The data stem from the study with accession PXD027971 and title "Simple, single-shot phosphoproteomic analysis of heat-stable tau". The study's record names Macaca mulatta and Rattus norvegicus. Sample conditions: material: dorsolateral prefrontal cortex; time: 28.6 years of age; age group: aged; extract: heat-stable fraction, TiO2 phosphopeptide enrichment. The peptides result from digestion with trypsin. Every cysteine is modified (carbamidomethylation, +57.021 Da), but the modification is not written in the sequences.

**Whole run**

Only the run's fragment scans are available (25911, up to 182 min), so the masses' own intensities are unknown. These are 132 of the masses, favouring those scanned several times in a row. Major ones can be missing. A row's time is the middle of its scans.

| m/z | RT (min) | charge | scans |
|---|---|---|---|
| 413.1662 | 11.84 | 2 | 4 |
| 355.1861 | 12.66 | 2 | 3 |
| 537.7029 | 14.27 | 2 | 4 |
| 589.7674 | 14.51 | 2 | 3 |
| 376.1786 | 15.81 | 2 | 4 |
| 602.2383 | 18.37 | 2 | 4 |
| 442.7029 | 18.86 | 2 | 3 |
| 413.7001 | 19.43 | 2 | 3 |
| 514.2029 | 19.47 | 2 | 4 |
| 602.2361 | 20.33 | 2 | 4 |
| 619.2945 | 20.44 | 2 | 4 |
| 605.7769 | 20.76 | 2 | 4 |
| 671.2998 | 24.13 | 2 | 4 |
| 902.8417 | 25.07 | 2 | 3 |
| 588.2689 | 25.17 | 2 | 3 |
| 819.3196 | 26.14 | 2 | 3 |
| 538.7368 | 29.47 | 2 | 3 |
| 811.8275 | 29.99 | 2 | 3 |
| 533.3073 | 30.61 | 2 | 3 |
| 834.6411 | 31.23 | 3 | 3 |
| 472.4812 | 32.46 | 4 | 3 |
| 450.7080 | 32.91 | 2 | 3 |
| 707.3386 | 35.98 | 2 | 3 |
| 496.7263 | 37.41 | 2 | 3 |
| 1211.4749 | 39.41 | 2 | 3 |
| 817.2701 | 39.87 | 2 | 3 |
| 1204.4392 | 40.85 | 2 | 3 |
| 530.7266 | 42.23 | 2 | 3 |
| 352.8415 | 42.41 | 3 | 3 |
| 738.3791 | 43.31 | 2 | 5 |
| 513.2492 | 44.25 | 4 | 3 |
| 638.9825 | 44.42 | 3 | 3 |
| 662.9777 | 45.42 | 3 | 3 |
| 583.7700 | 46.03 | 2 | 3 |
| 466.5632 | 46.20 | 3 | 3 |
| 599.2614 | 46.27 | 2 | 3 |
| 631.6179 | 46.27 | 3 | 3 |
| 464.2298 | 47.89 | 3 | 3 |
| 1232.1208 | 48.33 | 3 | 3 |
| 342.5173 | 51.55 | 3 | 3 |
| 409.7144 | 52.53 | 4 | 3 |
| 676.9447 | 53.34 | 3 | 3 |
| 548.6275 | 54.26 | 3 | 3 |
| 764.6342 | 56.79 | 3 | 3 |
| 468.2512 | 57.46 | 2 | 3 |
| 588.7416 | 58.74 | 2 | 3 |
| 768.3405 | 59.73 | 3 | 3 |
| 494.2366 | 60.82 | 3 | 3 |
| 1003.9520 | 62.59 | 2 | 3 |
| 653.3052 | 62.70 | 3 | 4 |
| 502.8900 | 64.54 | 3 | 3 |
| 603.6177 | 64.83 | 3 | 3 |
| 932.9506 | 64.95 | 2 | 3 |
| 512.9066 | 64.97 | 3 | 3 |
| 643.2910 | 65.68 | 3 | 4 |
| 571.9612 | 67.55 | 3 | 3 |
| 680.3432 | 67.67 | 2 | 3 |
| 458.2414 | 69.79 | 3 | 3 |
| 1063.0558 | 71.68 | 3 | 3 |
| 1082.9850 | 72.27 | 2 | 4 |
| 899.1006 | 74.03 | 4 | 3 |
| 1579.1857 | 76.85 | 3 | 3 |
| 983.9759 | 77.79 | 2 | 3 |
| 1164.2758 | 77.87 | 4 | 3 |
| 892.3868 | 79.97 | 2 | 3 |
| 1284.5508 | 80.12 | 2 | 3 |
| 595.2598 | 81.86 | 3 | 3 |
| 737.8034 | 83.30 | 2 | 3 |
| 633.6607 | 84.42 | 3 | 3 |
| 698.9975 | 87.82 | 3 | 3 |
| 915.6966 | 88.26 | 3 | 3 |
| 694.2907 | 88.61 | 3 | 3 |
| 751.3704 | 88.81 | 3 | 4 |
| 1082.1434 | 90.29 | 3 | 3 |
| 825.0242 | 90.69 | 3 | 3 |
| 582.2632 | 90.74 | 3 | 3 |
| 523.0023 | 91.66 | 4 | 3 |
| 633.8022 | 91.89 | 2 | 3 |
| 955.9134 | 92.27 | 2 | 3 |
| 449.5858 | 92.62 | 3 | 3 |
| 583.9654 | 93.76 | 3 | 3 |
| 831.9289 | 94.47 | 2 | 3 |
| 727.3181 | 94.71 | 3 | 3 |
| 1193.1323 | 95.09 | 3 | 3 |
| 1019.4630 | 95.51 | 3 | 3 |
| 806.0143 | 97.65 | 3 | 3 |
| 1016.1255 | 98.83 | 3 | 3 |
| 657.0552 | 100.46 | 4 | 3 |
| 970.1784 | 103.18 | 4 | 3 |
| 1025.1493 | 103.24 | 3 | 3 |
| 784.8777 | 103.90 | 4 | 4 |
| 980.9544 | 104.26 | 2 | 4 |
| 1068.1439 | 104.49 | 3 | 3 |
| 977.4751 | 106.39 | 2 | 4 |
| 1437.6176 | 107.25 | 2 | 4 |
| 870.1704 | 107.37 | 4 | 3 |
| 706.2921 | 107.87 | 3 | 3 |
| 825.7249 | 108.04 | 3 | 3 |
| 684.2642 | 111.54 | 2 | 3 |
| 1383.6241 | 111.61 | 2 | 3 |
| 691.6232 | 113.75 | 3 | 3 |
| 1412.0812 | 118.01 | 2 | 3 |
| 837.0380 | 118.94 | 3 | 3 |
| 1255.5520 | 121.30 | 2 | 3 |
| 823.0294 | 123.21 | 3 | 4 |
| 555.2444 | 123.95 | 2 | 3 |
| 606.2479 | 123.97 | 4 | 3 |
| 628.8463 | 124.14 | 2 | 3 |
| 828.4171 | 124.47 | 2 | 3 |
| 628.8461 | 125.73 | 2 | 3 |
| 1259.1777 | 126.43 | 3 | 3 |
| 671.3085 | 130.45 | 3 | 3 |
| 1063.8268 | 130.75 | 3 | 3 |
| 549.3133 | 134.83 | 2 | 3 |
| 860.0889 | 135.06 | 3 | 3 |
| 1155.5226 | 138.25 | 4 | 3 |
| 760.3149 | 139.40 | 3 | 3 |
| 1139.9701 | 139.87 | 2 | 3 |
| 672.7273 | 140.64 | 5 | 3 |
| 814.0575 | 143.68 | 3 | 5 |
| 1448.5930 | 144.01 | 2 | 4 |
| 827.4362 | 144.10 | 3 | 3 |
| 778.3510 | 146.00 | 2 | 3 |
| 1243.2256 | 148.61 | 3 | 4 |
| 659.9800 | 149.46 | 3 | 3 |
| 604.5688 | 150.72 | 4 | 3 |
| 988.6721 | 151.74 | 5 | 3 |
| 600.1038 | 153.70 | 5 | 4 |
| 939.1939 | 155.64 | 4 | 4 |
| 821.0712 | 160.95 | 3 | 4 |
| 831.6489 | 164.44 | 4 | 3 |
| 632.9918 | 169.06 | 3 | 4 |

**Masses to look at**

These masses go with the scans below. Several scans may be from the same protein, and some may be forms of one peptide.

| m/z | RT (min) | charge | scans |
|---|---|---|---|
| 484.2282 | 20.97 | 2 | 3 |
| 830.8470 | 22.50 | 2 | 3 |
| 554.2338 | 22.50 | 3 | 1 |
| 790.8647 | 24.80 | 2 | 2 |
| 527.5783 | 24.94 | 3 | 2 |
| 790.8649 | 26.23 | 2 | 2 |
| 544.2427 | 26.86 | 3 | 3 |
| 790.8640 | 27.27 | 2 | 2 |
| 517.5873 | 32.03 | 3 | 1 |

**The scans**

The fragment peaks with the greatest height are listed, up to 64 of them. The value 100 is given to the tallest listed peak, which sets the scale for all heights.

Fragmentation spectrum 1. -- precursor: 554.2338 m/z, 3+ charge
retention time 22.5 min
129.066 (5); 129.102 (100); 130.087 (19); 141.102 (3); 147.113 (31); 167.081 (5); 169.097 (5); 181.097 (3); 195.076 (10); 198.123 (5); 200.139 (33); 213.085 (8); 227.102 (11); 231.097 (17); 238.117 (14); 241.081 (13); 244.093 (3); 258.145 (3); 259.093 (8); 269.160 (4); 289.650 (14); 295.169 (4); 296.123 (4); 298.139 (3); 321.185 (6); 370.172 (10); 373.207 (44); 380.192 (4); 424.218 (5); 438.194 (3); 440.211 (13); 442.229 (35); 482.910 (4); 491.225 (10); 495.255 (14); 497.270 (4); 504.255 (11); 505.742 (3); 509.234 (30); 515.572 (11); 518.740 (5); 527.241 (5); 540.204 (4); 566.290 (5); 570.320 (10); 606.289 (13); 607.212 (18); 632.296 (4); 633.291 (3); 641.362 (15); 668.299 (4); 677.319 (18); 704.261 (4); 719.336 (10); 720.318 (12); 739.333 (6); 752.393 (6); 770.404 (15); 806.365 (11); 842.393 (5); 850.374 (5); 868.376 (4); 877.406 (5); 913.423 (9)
Candidates: {"EEAKS(+79.97)PAEAKS(+79.97)PEK": "99%"}
Source protein: Neurofilament heavy polypeptide (NEFH, A0A5F7ZGF5)
Fragment assignments:
129.066 (5) ?; 129.102 (100) y1-H2O; 130.087 (19) y1-NH3; 141.102 (3) internal PA-CO; 147.113 (31) y1; 167.081 (5) ?; 169.097 (5) internal PA; 181.097 (3) ?; 195.076 (10) ?; 198.123 (5) ?; 200.139 (33) internal AK; 213.085 (8) ?; 227.102 (11) internal PE; 231.097 (17) a2; 238.117 (14) ?; 241.081 (13) b2-H2O; 244.093 (3) ?; 258.145 (3) y2-H2O; 259.093 (8) b2; 269.160 (4) ?; 289.650 (14) ?; 295.169 (4) ?; 296.123 (4) ?; 298.139 (3) internal PAE; 321.185 (6) y6-H3PO4 2+; 370.172 (10) y6 2+; 373.207 (44) y3; 380.192 (4) ?; 424.218 (5) ?; 438.194 (3) ?; 440.211 (13) b4-H2O; 442.229 (35) y4-H3PO4; 482.910 (4) ?; 491.225 (10) ?; 495.255 (14) ?; 497.270 (4) internal PAEAK; 504.255 (11) ?; 505.742 (3) ?; 509.234 (30) ?; 515.572 (11) ?; 518.740 (5) y9 2+; 527.241 (5) b5-H3PO4; 540.204 (4) y4; 566.290 (5) ?; 570.320 (10) y5-H3PO4; 606.289 (13) ?; 607.212 (18) b5-H2O; 632.296 (4) ?; 633.291 (3) ?; 641.362 (15) y6-H3PO4; 668.299 (4) y5; 677.319 (18) ?; 704.261 (4) b6-H2O; 719.336 (10) ?; 720.318 (12) ?; 739.333 (6) y6; 752.393 (6) ?; 770.404 (15) y7-H3PO4; 806.365 (11) ?; 842.393 (5) ?; 850.374 (5) y7-H2O; 868.376 (4) y7; 877.406 (5) ?; 913.423 (9) ?

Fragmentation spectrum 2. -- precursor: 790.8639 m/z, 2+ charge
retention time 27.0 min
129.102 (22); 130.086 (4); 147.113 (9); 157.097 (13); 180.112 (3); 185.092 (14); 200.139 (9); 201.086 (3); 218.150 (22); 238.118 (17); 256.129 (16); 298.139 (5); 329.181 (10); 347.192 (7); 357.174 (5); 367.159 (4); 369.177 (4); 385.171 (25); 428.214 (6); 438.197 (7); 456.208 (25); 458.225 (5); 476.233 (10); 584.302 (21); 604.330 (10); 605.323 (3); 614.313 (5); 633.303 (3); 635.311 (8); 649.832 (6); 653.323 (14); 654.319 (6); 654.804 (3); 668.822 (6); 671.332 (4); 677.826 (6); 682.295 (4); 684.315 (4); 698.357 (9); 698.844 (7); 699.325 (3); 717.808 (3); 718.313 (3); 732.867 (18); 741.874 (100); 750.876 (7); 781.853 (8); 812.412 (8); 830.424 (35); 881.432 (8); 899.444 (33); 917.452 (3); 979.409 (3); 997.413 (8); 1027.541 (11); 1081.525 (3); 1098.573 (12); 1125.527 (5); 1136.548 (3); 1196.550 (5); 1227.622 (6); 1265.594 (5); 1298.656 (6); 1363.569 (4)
Candidates: {"SPAEAKS(+79.97)PEKEEAK": "99%"}
Source protein: Neurofilament heavy polypeptide (NEFH, A0A5F7ZGF5)
Fragment assignments:
129.102 (22) y1-H2O; 130.086 (4) y1-NH3; 147.113 (9) y1; 157.097 (13) a2; 180.112 (3) ?; 185.092 (14) b2; 200.139 (9) y2-H2O; 201.086 (3) internal AE; 218.150 (22) y2; 238.118 (17) b3-H2O; 256.129 (16) b3; 298.139 (5) internal PAE; 329.181 (10) y3-H2O; 347.192 (7) y3; 357.174 (5) a4; 367.159 (4) b4-H2O; 369.177 (4) internal PAEA; 385.171 (25) b4; 428.214 (6) a5; 438.197 (7) b5-H2O; 456.208 (25) b5; 458.225 (5) y4-H2O; 476.233 (10) y4; 584.302 (21) b6; 604.330 (10) y5; 605.323 (3) ?; 614.313 (5) y11-H3PO4 2+; 633.303 (3) b12-H3PO4 2+; 635.311 (8) ?; 649.832 (6) y12-H3PO4 2+; 653.323 (14) b7-H3PO4; 654.319 (6) ?; 654.804 (3) ?; 668.822 (6) b13-H3PO4 2+; 671.332 (4) ?; 677.826 (6) ?; 682.295 (4) b12 2+; 684.315 (4) internal PEKEEA; 698.357 (9) y13-H3PO4 2+; 698.844 (7) ?; 699.325 (3) ?; 717.808 (3) b13 2+; 718.313 (3) b13 2+ 13C; 732.867 (18) ?; 741.874 (100) parent-H3PO4 2+; 750.876 (7) ?; 781.853 (8) parent-H2O 2+; 812.412 (8) y7-H2O; 830.424 (35) y7; 881.432 (8) ?; 899.444 (33) y8-H3PO4; 917.452 (3) ?; 979.409 (3) y8-H2O; 997.413 (8) y8; 1027.541 (11) y9-H3PO4; 1081.525 (3) ?; 1098.573 (12) y10-H3PO4; 1125.527 (5) ?; 1136.548 (3) b11-H3PO4; 1196.550 (5) y10; 1227.622 (6) y11-H3PO4; 1265.594 (5) b12-H3PO4; 1298.656 (6) y12-H3PO4; 1363.569 (4) b12

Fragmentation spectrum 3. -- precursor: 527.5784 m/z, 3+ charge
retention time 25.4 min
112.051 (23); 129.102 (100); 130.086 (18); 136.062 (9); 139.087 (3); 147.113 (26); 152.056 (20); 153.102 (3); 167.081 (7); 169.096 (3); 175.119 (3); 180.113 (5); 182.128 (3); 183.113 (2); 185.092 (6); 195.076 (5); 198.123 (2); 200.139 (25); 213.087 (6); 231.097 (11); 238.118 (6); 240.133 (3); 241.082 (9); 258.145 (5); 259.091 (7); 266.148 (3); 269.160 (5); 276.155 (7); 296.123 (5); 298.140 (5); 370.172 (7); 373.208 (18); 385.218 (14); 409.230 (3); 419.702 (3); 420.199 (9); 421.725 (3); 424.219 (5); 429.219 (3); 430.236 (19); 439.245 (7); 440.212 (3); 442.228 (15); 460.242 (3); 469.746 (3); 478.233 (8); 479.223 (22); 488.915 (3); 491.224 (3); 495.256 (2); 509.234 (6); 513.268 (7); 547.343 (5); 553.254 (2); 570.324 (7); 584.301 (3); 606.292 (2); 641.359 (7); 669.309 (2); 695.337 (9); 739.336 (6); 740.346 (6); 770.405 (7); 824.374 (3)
Relative to scan 1, the neutral mass is about 79.97 Da lighter. The peaks in common include scan 1's b2, y1, y3, y6 and y6 2+.
Candidates: {"EEAKSPAEAKS(+79.97)PEK": "99%"}
Source protein: Neurofilament heavy polypeptide (NEFH, A0A5F7ZGF5)
Fragment assignments:
112.051 (23) ?; 129.102 (100) y1-H2O; 130.086 (18) y1-NH3; 136.062 (9) ?; 139.087 (3) ?; 147.113 (26) y1; 152.056 (20) ?; 153.102 (3) ?; 167.081 (7) ?; 169.096 (3) ?; 175.119 (3) ?; 180.113 (5) ?; 182.128 (3) ?; 183.113 (2) ?; 185.092 (6) ?; 195.076 (5) ?; 198.123 (2) ?; 200.139 (25) ?; 213.087 (6) ?; 231.097 (11) a2; 238.118 (6) ?; 240.133 (3) ?; 241.082 (9) b2-H2O; 258.145 (5) y2-H2O; 259.091 (7) b2; 266.148 (3) ?; 269.160 (5) ?; 276.155 (7) y2; 296.123 (5) ?; 298.140 (5) internal PAE; 370.172 (7) y6 2+; 373.208 (18) y3; 385.218 (14) ?; 409.230 (3) ?; 419.702 (3) ?; 420.199 (9) ?; 421.725 (3) ?; 424.219 (5) ?; 429.219 (3) ?; 430.236 (19) ?; 439.245 (7) ?; 440.212 (3) b4-H2O; 442.228 (15) y4-H3PO4; 460.242 (3) ?; 469.746 (3) y9-H3PO4 2+; 478.233 (8) ?; 479.223 (22) ?; 488.915 (3) ?; 491.224 (3) ?; 495.256 (2) ?; 509.234 (6) ?; 513.268 (7) y10-H3PO4 2+; 547.343 (5) ?; 553.254 (2) y10-H2O 2+; 570.324 (7) y5-H3PO4; 584.301 (3) ?; 606.292 (2) ?; 641.359 (7) y6-H3PO4; 669.309 (2) ?; 695.337 (9) b7-H2O; 739.336 (6) y6; 740.346 (6) ?; 770.405 (7) y7-H3PO4; 824.374 (3) b8-H2O

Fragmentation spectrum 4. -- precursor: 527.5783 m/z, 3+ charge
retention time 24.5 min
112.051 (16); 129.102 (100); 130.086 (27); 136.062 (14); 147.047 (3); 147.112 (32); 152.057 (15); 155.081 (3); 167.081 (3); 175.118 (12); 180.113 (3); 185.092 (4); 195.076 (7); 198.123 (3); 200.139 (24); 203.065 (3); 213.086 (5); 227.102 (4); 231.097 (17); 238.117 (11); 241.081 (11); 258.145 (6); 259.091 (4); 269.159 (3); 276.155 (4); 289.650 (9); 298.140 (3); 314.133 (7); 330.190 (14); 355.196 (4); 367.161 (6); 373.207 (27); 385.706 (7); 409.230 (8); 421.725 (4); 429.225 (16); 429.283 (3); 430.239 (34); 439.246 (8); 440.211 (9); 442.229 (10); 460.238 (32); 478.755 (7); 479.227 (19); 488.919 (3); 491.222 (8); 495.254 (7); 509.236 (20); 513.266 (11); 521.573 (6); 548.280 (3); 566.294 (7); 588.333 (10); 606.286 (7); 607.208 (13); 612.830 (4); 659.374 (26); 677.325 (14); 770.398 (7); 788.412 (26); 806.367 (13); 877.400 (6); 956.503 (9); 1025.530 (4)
The same precursor as scan 3. A modification may sit on another residue here, which would move the fragments between the two sites. Shared peaks include that scan's b2, y1, y2 and y3.
Candidates: {"EEAKS(+79.97)PAEAKSPEK": "99%"}
Source protein: Neurofilament heavy polypeptide (NEFH, A0A5F7ZGF5)
Fragment assignments:
112.051 (16) ?; 129.102 (100) y1-H2O; 130.086 (27) y1-NH3; 136.062 (14) ?; 147.047 (3) ?; 147.112 (32) y1; 152.057 (15) ?; 155.081 (3) ?; 167.081 (3) internal SP-H2O; 175.118 (12) ?; 180.113 (3) ?; 185.092 (4) internal SP; 195.076 (7) ?; 198.123 (3) ?; 200.139 (24) internal AK; 203.065 (3) ?; 213.086 (5) ?; 227.102 (4) internal PE; 231.097 (17) a2; 238.117 (11) ?; 241.081 (11) b2-H2O; 258.145 (6) y2-H2O; 259.091 (4) b2; 269.159 (3) ?; 276.155 (4) y2; 289.650 (9) ?; 298.140 (3) internal PAE; 314.133 (7) internal SPE; 330.190 (14) y6 2+; 355.196 (4) y3-H2O; 367.161 (6) ?; 373.207 (27) y3; 385.706 (7) y7-H2O 2+; 409.230 (8) ?; 421.725 (4) ?; 429.225 (16) ?; 429.283 (3) ?; 430.239 (34) ?; 439.246 (8) ?; 440.211 (9) b4-H2O; 442.229 (10) y4-H2O; 460.238 (32) y4; 478.755 (7) y9 2+; 479.227 (19) ?; 488.919 (3) ?; 491.222 (8) ?; 495.254 (7) ?; 509.236 (20) ?; 513.266 (11) y10-H3PO4 2+; 521.573 (6) parent-H2O 3+; 548.280 (3) ?; 566.294 (7) ?; 588.333 (10) y5; 606.286 (7) ?; 607.208 (13) b5-H2O; 612.830 (4) y12-H3PO4 2+; 659.374 (26) y6; 677.325 (14) ?; 770.398 (7) y7-H2O; 788.412 (26) y7; 806.367 (13) ?; 877.400 (6) ?; 956.503 (9) y9; 1025.530 (4) y10-H3PO4

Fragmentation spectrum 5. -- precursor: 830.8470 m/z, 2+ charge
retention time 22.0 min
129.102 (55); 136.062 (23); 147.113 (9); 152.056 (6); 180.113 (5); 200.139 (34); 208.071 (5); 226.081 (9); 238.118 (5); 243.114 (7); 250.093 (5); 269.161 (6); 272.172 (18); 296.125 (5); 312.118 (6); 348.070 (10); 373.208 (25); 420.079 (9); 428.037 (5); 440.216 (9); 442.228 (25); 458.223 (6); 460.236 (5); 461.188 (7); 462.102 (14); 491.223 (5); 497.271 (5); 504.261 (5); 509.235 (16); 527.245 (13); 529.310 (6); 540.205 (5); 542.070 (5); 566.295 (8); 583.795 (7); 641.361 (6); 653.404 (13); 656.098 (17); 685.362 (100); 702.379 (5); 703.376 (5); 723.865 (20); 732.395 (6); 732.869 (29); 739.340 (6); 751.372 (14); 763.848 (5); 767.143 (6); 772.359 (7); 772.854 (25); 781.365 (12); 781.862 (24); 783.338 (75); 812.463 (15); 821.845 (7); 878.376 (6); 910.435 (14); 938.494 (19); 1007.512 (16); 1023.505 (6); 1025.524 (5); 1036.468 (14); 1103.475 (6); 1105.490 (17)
Same neutral mass as scan 1, in a different charge state. The peaks in common include scan 1's y1, y3, y4 and y6.
Candidates: {"EEAKS(+79.97)PAEAKS(+79.97)PEK": "90%"}
Source protein: Neurofilament heavy polypeptide (NEFH, A0A5F7ZGF5)
Fragment assignments:
129.102 (55) y1-H2O; 136.062 (23) ?; 147.113 (9) y1; 152.056 (6) ?; 180.113 (5) ?; 200.139 (34) ?; 208.071 (5) ?; 226.081 (9) ?; 238.118 (5) ?; 243.114 (7) ?; 250.093 (5) ?; 269.161 (6) ?; 272.172 (18) ?; 296.125 (5) ?; 312.118 (6) b3-H2O; 348.070 (10) ?; 373.208 (25) y3; 420.079 (9) ?; 428.037 (5) ?; 440.216 (9) b4-H2O; 442.228 (25) y4-H3PO4; 458.223 (6) b4; 460.236 (5) ?; 461.188 (7) ?; 462.102 (14) ?; 491.223 (5) ?; 497.271 (5) internal PAEAK; 504.261 (5) ?; 509.235 (16) ?; 527.245 (13) b5-H3PO4; 529.310 (6) ?; 540.205 (5) y4; 542.070 (5) ?; 566.295 (8) ?; 583.795 (7) ?; 641.361 (6) y6-H3PO4; 653.404 (13) ?; 656.098 (17) ?; 685.362 (100) ?; 702.379 (5) ?; 703.376 (5) ?; 723.865 (20) ?; 732.395 (6) ?; 732.869 (29) ?; 739.340 (6) y6; 751.372 (14) ?; 763.848 (5) ?; 767.143 (6) ?; 772.359 (7) ?; 772.854 (25) ?; 781.365 (12) ?; 781.862 (24) parent-H3PO4 2+; 783.338 (75) ?; 812.463 (15) ?; 821.845 (7) parent-H2O 2+; 878.376 (6) ?; 910.435 (14) ?; 938.494 (19) y9-H3PO4; 1007.512 (16) ?; 1023.505 (6) b10-H3PO4; 1025.524 (5) ?; 1036.468 (14) y9; 1103.475 (6) b10-H2O; 1105.490 (17) y10-H3PO4

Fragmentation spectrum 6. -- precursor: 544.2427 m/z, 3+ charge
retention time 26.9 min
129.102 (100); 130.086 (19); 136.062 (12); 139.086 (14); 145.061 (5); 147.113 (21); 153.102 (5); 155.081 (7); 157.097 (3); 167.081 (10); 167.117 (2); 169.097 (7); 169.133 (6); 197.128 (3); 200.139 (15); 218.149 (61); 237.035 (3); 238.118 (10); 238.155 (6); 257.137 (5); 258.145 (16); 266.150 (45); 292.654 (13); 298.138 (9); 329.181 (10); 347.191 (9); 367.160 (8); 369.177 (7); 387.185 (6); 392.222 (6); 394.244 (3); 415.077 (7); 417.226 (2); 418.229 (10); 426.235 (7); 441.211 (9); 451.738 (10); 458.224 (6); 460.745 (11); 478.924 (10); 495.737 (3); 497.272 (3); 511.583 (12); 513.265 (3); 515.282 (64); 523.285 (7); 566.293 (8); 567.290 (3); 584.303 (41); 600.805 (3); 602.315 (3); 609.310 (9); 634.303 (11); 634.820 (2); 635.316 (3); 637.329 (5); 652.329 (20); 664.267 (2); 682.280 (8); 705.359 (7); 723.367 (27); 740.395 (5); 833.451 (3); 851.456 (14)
Candidates: {"S(+79.97)PVKEEAKS(+79.97)PAEAK": "99%"}
Source protein: Neurofilament heavy polypeptide (NEFH, A0A5F7ZGF5)
Fragment assignments:
129.102 (100) y1-H2O; 130.086 (19) y1-NH3; 136.062 (12) ?; 139.086 (14) ?; 145.061 (5) ?; 147.113 (21) y1; 153.102 (5) ?; 155.081 (7) ?; 157.097 (3) ?; 167.081 (10) b2-H3PO4; 167.117 (2) ?; 169.097 (7) internal PA; 169.133 (6) internal PV-CO; 197.128 (3) internal PV; 200.139 (15) y2-H2O; 218.149 (61) y2; 237.035 (3) ?; 238.118 (10) ?; 238.155 (6) ?; 257.137 (5) ?; 258.145 (16) y5 2+; 266.150 (45) b3-H3PO4; 292.654 (13) y6-H3PO4 2+; 298.138 (9) internal PAE; 329.181 (10) y3-H2O; 347.191 (9) y3; 367.160 (8) ?; 369.177 (7) internal PAEA; 387.185 (6) internal KEE; 392.222 (6) y8-H3PO4 2+; 394.244 (3) b4-H3PO4; 415.077 (7) ?; 417.226 (2) ?; 418.229 (10) y4; 426.235 (7) b8-H3PO4 2+; 441.211 (9) y8 2+; 451.738 (10) ?; 458.224 (6) internal KEEA; 460.745 (11) ?; 478.924 (10) ?; 495.737 (3) ?; 497.272 (3) y5-H2O; 511.583 (12) parent-H3PO4 3+; 513.265 (3) ?; 515.282 (64) y5; 523.285 (7) b5-H3PO4; 566.293 (8) ?; 567.290 (3) ?; 584.303 (41) y6-H3PO4; 600.805 (3) ?; 602.315 (3) ?; 609.310 (9) ?; 634.303 (11) y11 2+; 634.820 (2) ?; 635.316 (3) ?; 637.329 (5) ?; 652.329 (20) b6-H3PO4; 664.267 (2) y6-H2O; 682.280 (8) y6; 705.359 (7) ?; 723.367 (27) b7-H3PO4; 740.395 (5) ?; 833.451 (3) ?; 851.456 (14) b8-H3PO4

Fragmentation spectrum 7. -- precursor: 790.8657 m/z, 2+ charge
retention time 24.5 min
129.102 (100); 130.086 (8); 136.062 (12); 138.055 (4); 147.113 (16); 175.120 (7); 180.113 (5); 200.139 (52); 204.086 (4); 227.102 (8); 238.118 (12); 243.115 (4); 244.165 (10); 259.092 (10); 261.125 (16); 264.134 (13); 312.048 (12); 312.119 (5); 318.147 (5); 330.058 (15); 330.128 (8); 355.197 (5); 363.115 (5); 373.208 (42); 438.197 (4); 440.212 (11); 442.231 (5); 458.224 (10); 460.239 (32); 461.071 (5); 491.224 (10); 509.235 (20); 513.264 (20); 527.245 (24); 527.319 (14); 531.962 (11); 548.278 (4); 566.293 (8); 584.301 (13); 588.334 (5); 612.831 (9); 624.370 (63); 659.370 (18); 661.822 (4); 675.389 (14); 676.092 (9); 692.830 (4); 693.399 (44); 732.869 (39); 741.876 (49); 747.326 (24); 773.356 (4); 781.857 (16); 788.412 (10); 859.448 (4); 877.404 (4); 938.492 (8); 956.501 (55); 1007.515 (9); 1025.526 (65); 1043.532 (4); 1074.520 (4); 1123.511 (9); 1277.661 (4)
Same neutral mass as scan 3, at another charge. A modification may sit on another residue here, which would move the fragments between the two sites. Shared peaks include that scan's b2, y1 and y3.
Candidates: {"EEAKS(+79.97)PAEAKSPEK": "99%"}
Source protein: Neurofilament heavy polypeptide (NEFH, A0A5F7ZGF5)
Fragment assignments:
129.102 (100) y1-H2O; 130.086 (8) y1-NH3; 136.062 (12) ?; 138.055 (4) ?; 147.113 (16) y1; 175.120 (7) ?; 180.113 (5) ?; 200.139 (52) internal AK; 204.086 (4) ?; 227.102 (8) internal PE; 238.118 (12) ?; 243.115 (4) ?; 244.165 (10) ?; 259.092 (10) b2; 261.125 (16) ?; 264.134 (13) ?; 312.048 (12) ?; 312.119 (5) b3-H2O; 318.147 (5) ?; 330.058 (15) ?; 330.128 (8) b3; 355.197 (5) y3-H2O; 363.115 (5) ?; 373.208 (42) y3; 438.197 (4) ?; 440.212 (11) b4-H2O; 442.231 (5) y4-H2O; 458.224 (10) b4; 460.239 (32) y4; 461.071 (5) ?; 491.224 (10) ?; 509.235 (20) ?; 513.264 (20) y10-H3PO4 2+; 527.245 (24) b5-H3PO4; 527.319 (14) ?; 531.962 (11) ?; 548.278 (4) ?; 566.293 (8) ?; 584.301 (13) internal PAEAKS; 588.334 (5) y5; 612.831 (9) y12-H3PO4 2+; 624.370 (63) ?; 659.370 (18) y6; 661.822 (4) y12 2+; 675.389 (14) ?; 676.092 (9) ?; 692.830 (4) ?; 693.399 (44) ?; 732.869 (39) ?; 741.876 (49) parent-H3PO4 2+; 747.326 (24) ?; 773.356 (4) ?; 781.857 (16) parent-H2O 2+; 788.412 (10) y7; 859.448 (4) y8; 877.404 (4) ?; 938.492 (8) y9-H2O; 956.501 (55) y9; 1007.515 (9) ?; 1025.526 (65) y10-H3PO4; 1043.532 (4) ?; 1074.520 (4) ?; 1123.511 (9) ?; 1277.661 (4) ?

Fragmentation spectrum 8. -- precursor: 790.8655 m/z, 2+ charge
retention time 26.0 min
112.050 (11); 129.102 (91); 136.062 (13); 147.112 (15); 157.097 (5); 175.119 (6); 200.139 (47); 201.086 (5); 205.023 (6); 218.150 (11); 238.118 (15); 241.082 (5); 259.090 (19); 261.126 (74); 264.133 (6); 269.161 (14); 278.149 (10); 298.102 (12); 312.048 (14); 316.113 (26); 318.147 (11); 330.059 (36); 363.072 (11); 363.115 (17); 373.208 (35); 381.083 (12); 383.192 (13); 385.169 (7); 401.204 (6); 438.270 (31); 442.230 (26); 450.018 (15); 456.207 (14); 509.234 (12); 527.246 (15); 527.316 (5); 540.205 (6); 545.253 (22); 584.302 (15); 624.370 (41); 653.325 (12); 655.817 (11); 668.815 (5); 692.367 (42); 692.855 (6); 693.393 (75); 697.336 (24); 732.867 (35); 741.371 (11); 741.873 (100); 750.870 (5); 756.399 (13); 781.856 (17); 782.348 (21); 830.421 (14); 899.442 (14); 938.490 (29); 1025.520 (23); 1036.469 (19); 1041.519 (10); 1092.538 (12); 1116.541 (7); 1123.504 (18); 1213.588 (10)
Same precursor as scan 7, but 2 min later. A modification may sit on another residue here, which would move the fragments between the two sites. The peaks in common include scan 7's b2, y1 and y3.
Candidates: {"EEAKSPAEAKS(+79.97)PEK": "90%"}
Source protein: Neurofilament heavy polypeptide (NEFH, A0A5F7ZGF5)
Fragment assignments:
112.050 (11) ?; 129.102 (91) y1-H2O; 136.062 (13) ?; 147.112 (15) y1; 157.097 (5) ?; 175.119 (6) ?; 200.139 (47) ?; 201.086 (5) ?; 205.023 (6) ?; 218.150 (11) ?; 238.118 (15) ?; 241.082 (5) b2-H2O; 259.090 (19) b2; 261.126 (74) ?; 264.133 (6) ?; 269.161 (14) ?; 278.149 (10) ?; 298.102 (12) ?; 312.048 (14) ?; 316.113 (26) ?; 318.147 (11) ?; 330.059 (36) ?; 363.072 (11) ?; 363.115 (17) ?; 373.208 (35) y3; 381.083 (12) ?; 383.192 (13) ?; 385.169 (7) internal SPAE; 401.204 (6) ?; 438.270 (31) ?; 442.230 (26) y4-H3PO4; 450.018 (15) ?; 456.207 (14) ?; 509.234 (12) ?; 527.246 (15) b5-H2O; 527.316 (5) ?; 540.205 (6) y4; 545.253 (22) b5; 584.302 (15) ?; 624.370 (41) ?; 653.325 (12) ?; 655.817 (11) ?; 668.815 (5) b13-H3PO4 2+; 692.367 (42) ?; 692.855 (6) ?; 693.393 (75) ?; 697.336 (24) ?; 732.867 (35) ?; 741.371 (11) ?; 741.873 (100) parent-H3PO4 2+; 750.870 (5) ?; 756.399 (13) ?; 781.856 (17) parent-H2O 2+; 782.348 (21) parent-NH3 2+; 830.421 (14) ?; 899.442 (14) ?; 938.490 (29) y9-H3PO4; 1025.520 (23) y10-H3PO4; 1036.469 (19) y9; 1041.519 (10) b10; 1092.538 (12) ?; 1116.541 (7) ?; 1123.504 (18) y10; 1213.588 (10) ?

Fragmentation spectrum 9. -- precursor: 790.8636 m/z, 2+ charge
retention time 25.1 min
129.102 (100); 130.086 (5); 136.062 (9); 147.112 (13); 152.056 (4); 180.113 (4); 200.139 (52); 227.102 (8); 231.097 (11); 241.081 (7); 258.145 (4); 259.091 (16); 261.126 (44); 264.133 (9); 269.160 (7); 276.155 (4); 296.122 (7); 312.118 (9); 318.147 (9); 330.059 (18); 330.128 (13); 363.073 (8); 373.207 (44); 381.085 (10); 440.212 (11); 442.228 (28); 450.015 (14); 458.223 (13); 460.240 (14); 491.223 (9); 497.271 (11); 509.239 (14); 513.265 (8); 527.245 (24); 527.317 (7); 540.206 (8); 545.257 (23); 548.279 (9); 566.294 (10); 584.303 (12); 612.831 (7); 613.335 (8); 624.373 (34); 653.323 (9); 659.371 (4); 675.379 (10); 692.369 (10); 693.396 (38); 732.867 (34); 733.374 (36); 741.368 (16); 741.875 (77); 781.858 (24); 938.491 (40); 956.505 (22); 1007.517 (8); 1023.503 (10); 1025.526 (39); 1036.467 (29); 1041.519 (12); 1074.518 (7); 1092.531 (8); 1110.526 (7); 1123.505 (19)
Same neutral mass as scan 4, at another charge. A modification may sit on another residue here, which would move the fragments between the two sites. The peaks in common include that scan's b2, y1, y2 and y3.
Candidates: {"EEAKSPAEAKS(+79.97)PEK": "98%"}
Source protein: Neurofilament heavy polypeptide (NEFH, A0A5F7ZGF5)
Fragment assignments:
129.102 (100) y1-H2O; 130.086 (5) y1-NH3; 136.062 (9) ?; 147.112 (13) y1; 152.056 (4) ?; 180.113 (4) ?; 200.139 (52) internal AK; 227.102 (8) internal PE; 231.097 (11) a2; 241.081 (7) b2-H2O; 258.145 (4) y2-H2O; 259.091 (16) b2; 261.126 (44) ?; 264.133 (9) ?; 269.160 (7) ?; 276.155 (4) y2; 296.122 (7) ?; 312.118 (9) b3-H2O; 318.147 (9) ?; 330.059 (18) ?; 330.128 (13) b3; 363.073 (8) ?; 373.207 (44) y3; 381.085 (10) ?; 440.212 (11) b4-H2O; 442.228 (28) y4-H3PO4; 450.015 (14) ?; 458.223 (13) b4; 460.240 (14) ?; 491.223 (9) ?; 497.271 (11) internal PAEAK; 509.239 (14) ?; 513.265 (8) y10-H3PO4 2+; 527.245 (24) b5-H2O; 527.317 (7) ?; 540.206 (8) y4; 545.257 (23) b5; 548.279 (9) ?; 566.294 (10) ?; 584.303 (12) ?; 612.831 (7) y12-H3PO4 2+; 613.335 (8) y12-H3PO4 2+ 13C; 624.373 (34) ?; 653.323 (9) ?; 659.371 (4) ?; 675.379 (10) ?; 692.369 (10) ?; 693.396 (38) ?; 732.867 (34) ?; 733.374 (36) ?; 741.368 (16) ?; 741.875 (77) parent-H3PO4 2+; 781.858 (24) parent-H2O 2+; 938.491 (40) y9-H3PO4; 956.505 (22) ?; 1007.517 (8) ?; 1023.503 (10) b10-H2O; 1025.526 (39) y10-H3PO4; 1036.467 (29) y9; 1041.519 (12) b10; 1074.518 (7) ?; 1092.531 (8) ?; 1110.526 (7) ?; 1123.505 (19) y10

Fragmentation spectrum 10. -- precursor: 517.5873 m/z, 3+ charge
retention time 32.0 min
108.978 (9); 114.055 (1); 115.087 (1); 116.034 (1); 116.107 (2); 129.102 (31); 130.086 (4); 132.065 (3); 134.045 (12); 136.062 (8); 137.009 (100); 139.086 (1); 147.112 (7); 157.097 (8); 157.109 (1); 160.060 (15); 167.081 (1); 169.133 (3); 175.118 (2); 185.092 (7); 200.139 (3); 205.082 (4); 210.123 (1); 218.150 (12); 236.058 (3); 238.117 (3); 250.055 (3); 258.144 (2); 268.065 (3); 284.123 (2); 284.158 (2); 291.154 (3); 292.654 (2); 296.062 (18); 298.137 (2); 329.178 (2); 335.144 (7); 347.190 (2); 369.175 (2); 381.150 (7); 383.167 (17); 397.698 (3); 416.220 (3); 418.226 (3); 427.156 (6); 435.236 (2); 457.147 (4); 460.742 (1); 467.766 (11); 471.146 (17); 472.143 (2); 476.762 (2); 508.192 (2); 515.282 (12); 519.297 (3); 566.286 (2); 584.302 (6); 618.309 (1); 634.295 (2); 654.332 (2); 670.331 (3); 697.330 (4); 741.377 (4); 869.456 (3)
Compared with scan 6, this peptide measures about 79.97 Da lighter. Shared peaks include scan 6's y1, y2, y3, y4, y5, y5 2+ and y11 2+.
Candidates: {"SPVKEEAKS(+79.97)PAEAK": "99%"}
Source protein: Neurofilament heavy polypeptide (NEFH, A0A5F7ZGF5)
Fragment assignments:
108.978 (9) ?; 114.055 (1) ?; 115.087 (1) ?; 116.034 (1) ?; 116.107 (2) ?; 129.102 (31) y1-H2O; 130.086 (4) y1-NH3; 132.065 (3) ?; 134.045 (12) ?; 136.062 (8) ?; 137.009 (100) ?; 139.086 (1) ?; 147.112 (7) y1; 157.097 (8) a2; 157.109 (1) ?; 160.060 (15) ?; 167.081 (1) b2-H2O; 169.133 (3) ?; 175.118 (2) ?; 185.092 (7) b2; 200.139 (3) y2-H2O; 205.082 (4) ?; 210.123 (1) ?; 218.150 (12) y2; 236.058 (3) ?; 238.117 (3) ?; 250.055 (3) ?; 258.144 (2) y5 2+; 268.065 (3) ?; 284.123 (2) ?; 284.158 (2) b3; 291.154 (3) ?; 292.654 (2) y6-H3PO4 2+; 296.062 (18) ?; 298.137 (2) internal PAE; 329.178 (2) y3-H2O; 335.144 (7) ?; 347.190 (2) y3; 369.175 (2) internal PAEA; 381.150 (7) ?; 383.167 (17) ?; 397.698 (3) ?; 416.220 (3) ?; 418.226 (3) y4; 427.156 (6) ?; 435.236 (2) b8 2+; 457.147 (4) ?; 460.742 (1) ?; 467.766 (11) ?; 471.146 (17) ?; 472.143 (2) ?; 476.762 (2) ?; 508.192 (2) ?; 515.282 (12) y5; 519.297 (3) ?; 566.286 (2) ?; 584.302 (6) y6-H3PO4; 618.309 (1) b12-H3PO4 2+; 634.295 (2) y11 2+; 654.332 (2) ?; 670.331 (3) b6; 697.330 (4) ?; 741.377 (4) b7; 869.456 (3) b8

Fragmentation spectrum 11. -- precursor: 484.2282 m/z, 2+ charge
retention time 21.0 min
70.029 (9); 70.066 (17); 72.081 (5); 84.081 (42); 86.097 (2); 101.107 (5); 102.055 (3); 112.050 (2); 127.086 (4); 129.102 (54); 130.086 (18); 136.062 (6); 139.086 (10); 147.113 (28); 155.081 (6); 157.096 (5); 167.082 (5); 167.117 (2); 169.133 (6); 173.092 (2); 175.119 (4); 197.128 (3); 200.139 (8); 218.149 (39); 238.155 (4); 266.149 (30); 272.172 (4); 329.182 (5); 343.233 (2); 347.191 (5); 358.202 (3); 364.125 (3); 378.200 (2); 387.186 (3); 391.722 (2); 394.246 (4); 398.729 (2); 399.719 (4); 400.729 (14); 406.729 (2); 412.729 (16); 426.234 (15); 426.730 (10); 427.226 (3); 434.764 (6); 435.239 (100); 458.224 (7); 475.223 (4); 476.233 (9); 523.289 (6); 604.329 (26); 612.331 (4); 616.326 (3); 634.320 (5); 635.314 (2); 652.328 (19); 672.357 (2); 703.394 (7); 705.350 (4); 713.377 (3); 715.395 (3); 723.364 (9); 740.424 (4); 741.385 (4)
Compared with scan 10, this peptide measures about 583.30 Da lighter. Recurring here: scan 10's y1, y2 and y3.
Candidates: {"S(+79.97)PVKEEAK": "99%"}
Source protein: Neurofilament heavy polypeptide (NEFH, A0A5F7ZGF5)
Fragment assignments:
70.029 (9) ?; 70.066 (17) imm. P; 72.081 (5) imm. V; 84.081 (42) imm. K-NH3; 86.097 (2) ?; 101.107 (5) imm. K; 102.055 (3) imm. E; 112.050 (2) ?; 127.086 (4) ?; 129.102 (54) y1-H2O; 130.086 (18) y1-NH3; 136.062 (6) ?; 139.086 (10) ?; 147.113 (28) y1; 155.081 (6) ?; 157.096 (5) ?; 167.082 (5) b2-H3PO4; 167.117 (2) ?; 169.133 (6) internal PV-CO; 173.092 (2) ?; 175.119 (4) ?; 197.128 (3) internal PV; 200.139 (8) y2-H2O; 218.149 (39) y2; 238.155 (4) ?; 266.149 (30) b3-H3PO4; 272.172 (4) ?; 329.182 (5) y3-H2O; 343.233 (2) ?; 347.191 (5) y3; 358.202 (3) ?; 364.125 (3) b3; 378.200 (2) ?; 387.186 (3) internal KEE; 391.722 (2) y7-H2O 2+; 394.246 (4) b4-H3PO4; 398.729 (2) ?; 399.719 (4) ?; 400.729 (14) y7 2+; 406.729 (2) ?; 412.729 (16) ?; 426.234 (15) ?; 426.730 (10) ?; 427.226 (3) ?; 434.764 (6) ?; 435.239 (100) parent-H3PO4 2+; 458.224 (7) y4-H2O; 475.223 (4) parent-H2O 2+; 476.233 (9) y4; 523.289 (6) b5-H3PO4; 604.329 (26) y5; 612.331 (4) ?; 616.326 (3) ?; 634.320 (5) ?; 635.314 (2) ?; 652.328 (19) b6-H3PO4; 672.357 (2) ?; 703.394 (7) y6; 705.350 (4) ?; 713.377 (3) ?; 715.395 (3) ?; 723.364 (9) b7-H3PO4; 740.424 (4) ?; 741.385 (4) ?

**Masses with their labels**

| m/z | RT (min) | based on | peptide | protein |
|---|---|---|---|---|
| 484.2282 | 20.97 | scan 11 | S(+79.97)PVKEEAK | NEFH |
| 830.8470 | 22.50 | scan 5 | EEAKS(+79.97)PAEAKS(+79.97)PEK | NEFH |
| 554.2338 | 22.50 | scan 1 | EEAKS(+79.97)PAEAKS(+79.97)PEK | NEFH |
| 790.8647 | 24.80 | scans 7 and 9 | EEAKS(+79.97)PAEAKSPEK | NEFH |
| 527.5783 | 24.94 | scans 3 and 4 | EEAKS(+79.97)PAEAKSPEK | NEFH |
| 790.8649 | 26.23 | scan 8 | EEAKSPAEAKS(+79.97)PEK | NEFH |
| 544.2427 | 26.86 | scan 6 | S(+79.97)PVKEEAKS(+79.97)PAEAK | NEFH |
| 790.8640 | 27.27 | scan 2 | SPAEAKS(+79.97)PEKEEAK | NEFH |
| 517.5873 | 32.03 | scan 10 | SPVKEEAKS(+79.97)PAEAK | NEFH |

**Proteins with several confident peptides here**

- Scans 1, 2, 3, 4, 5, 6, 7, 8, 9, 10 and 11: 4 peptides of Neurofilament heavy polypeptide (NEFH, A0A5F7ZGF5). These scans cover residues 518-539 of its 1017 residues.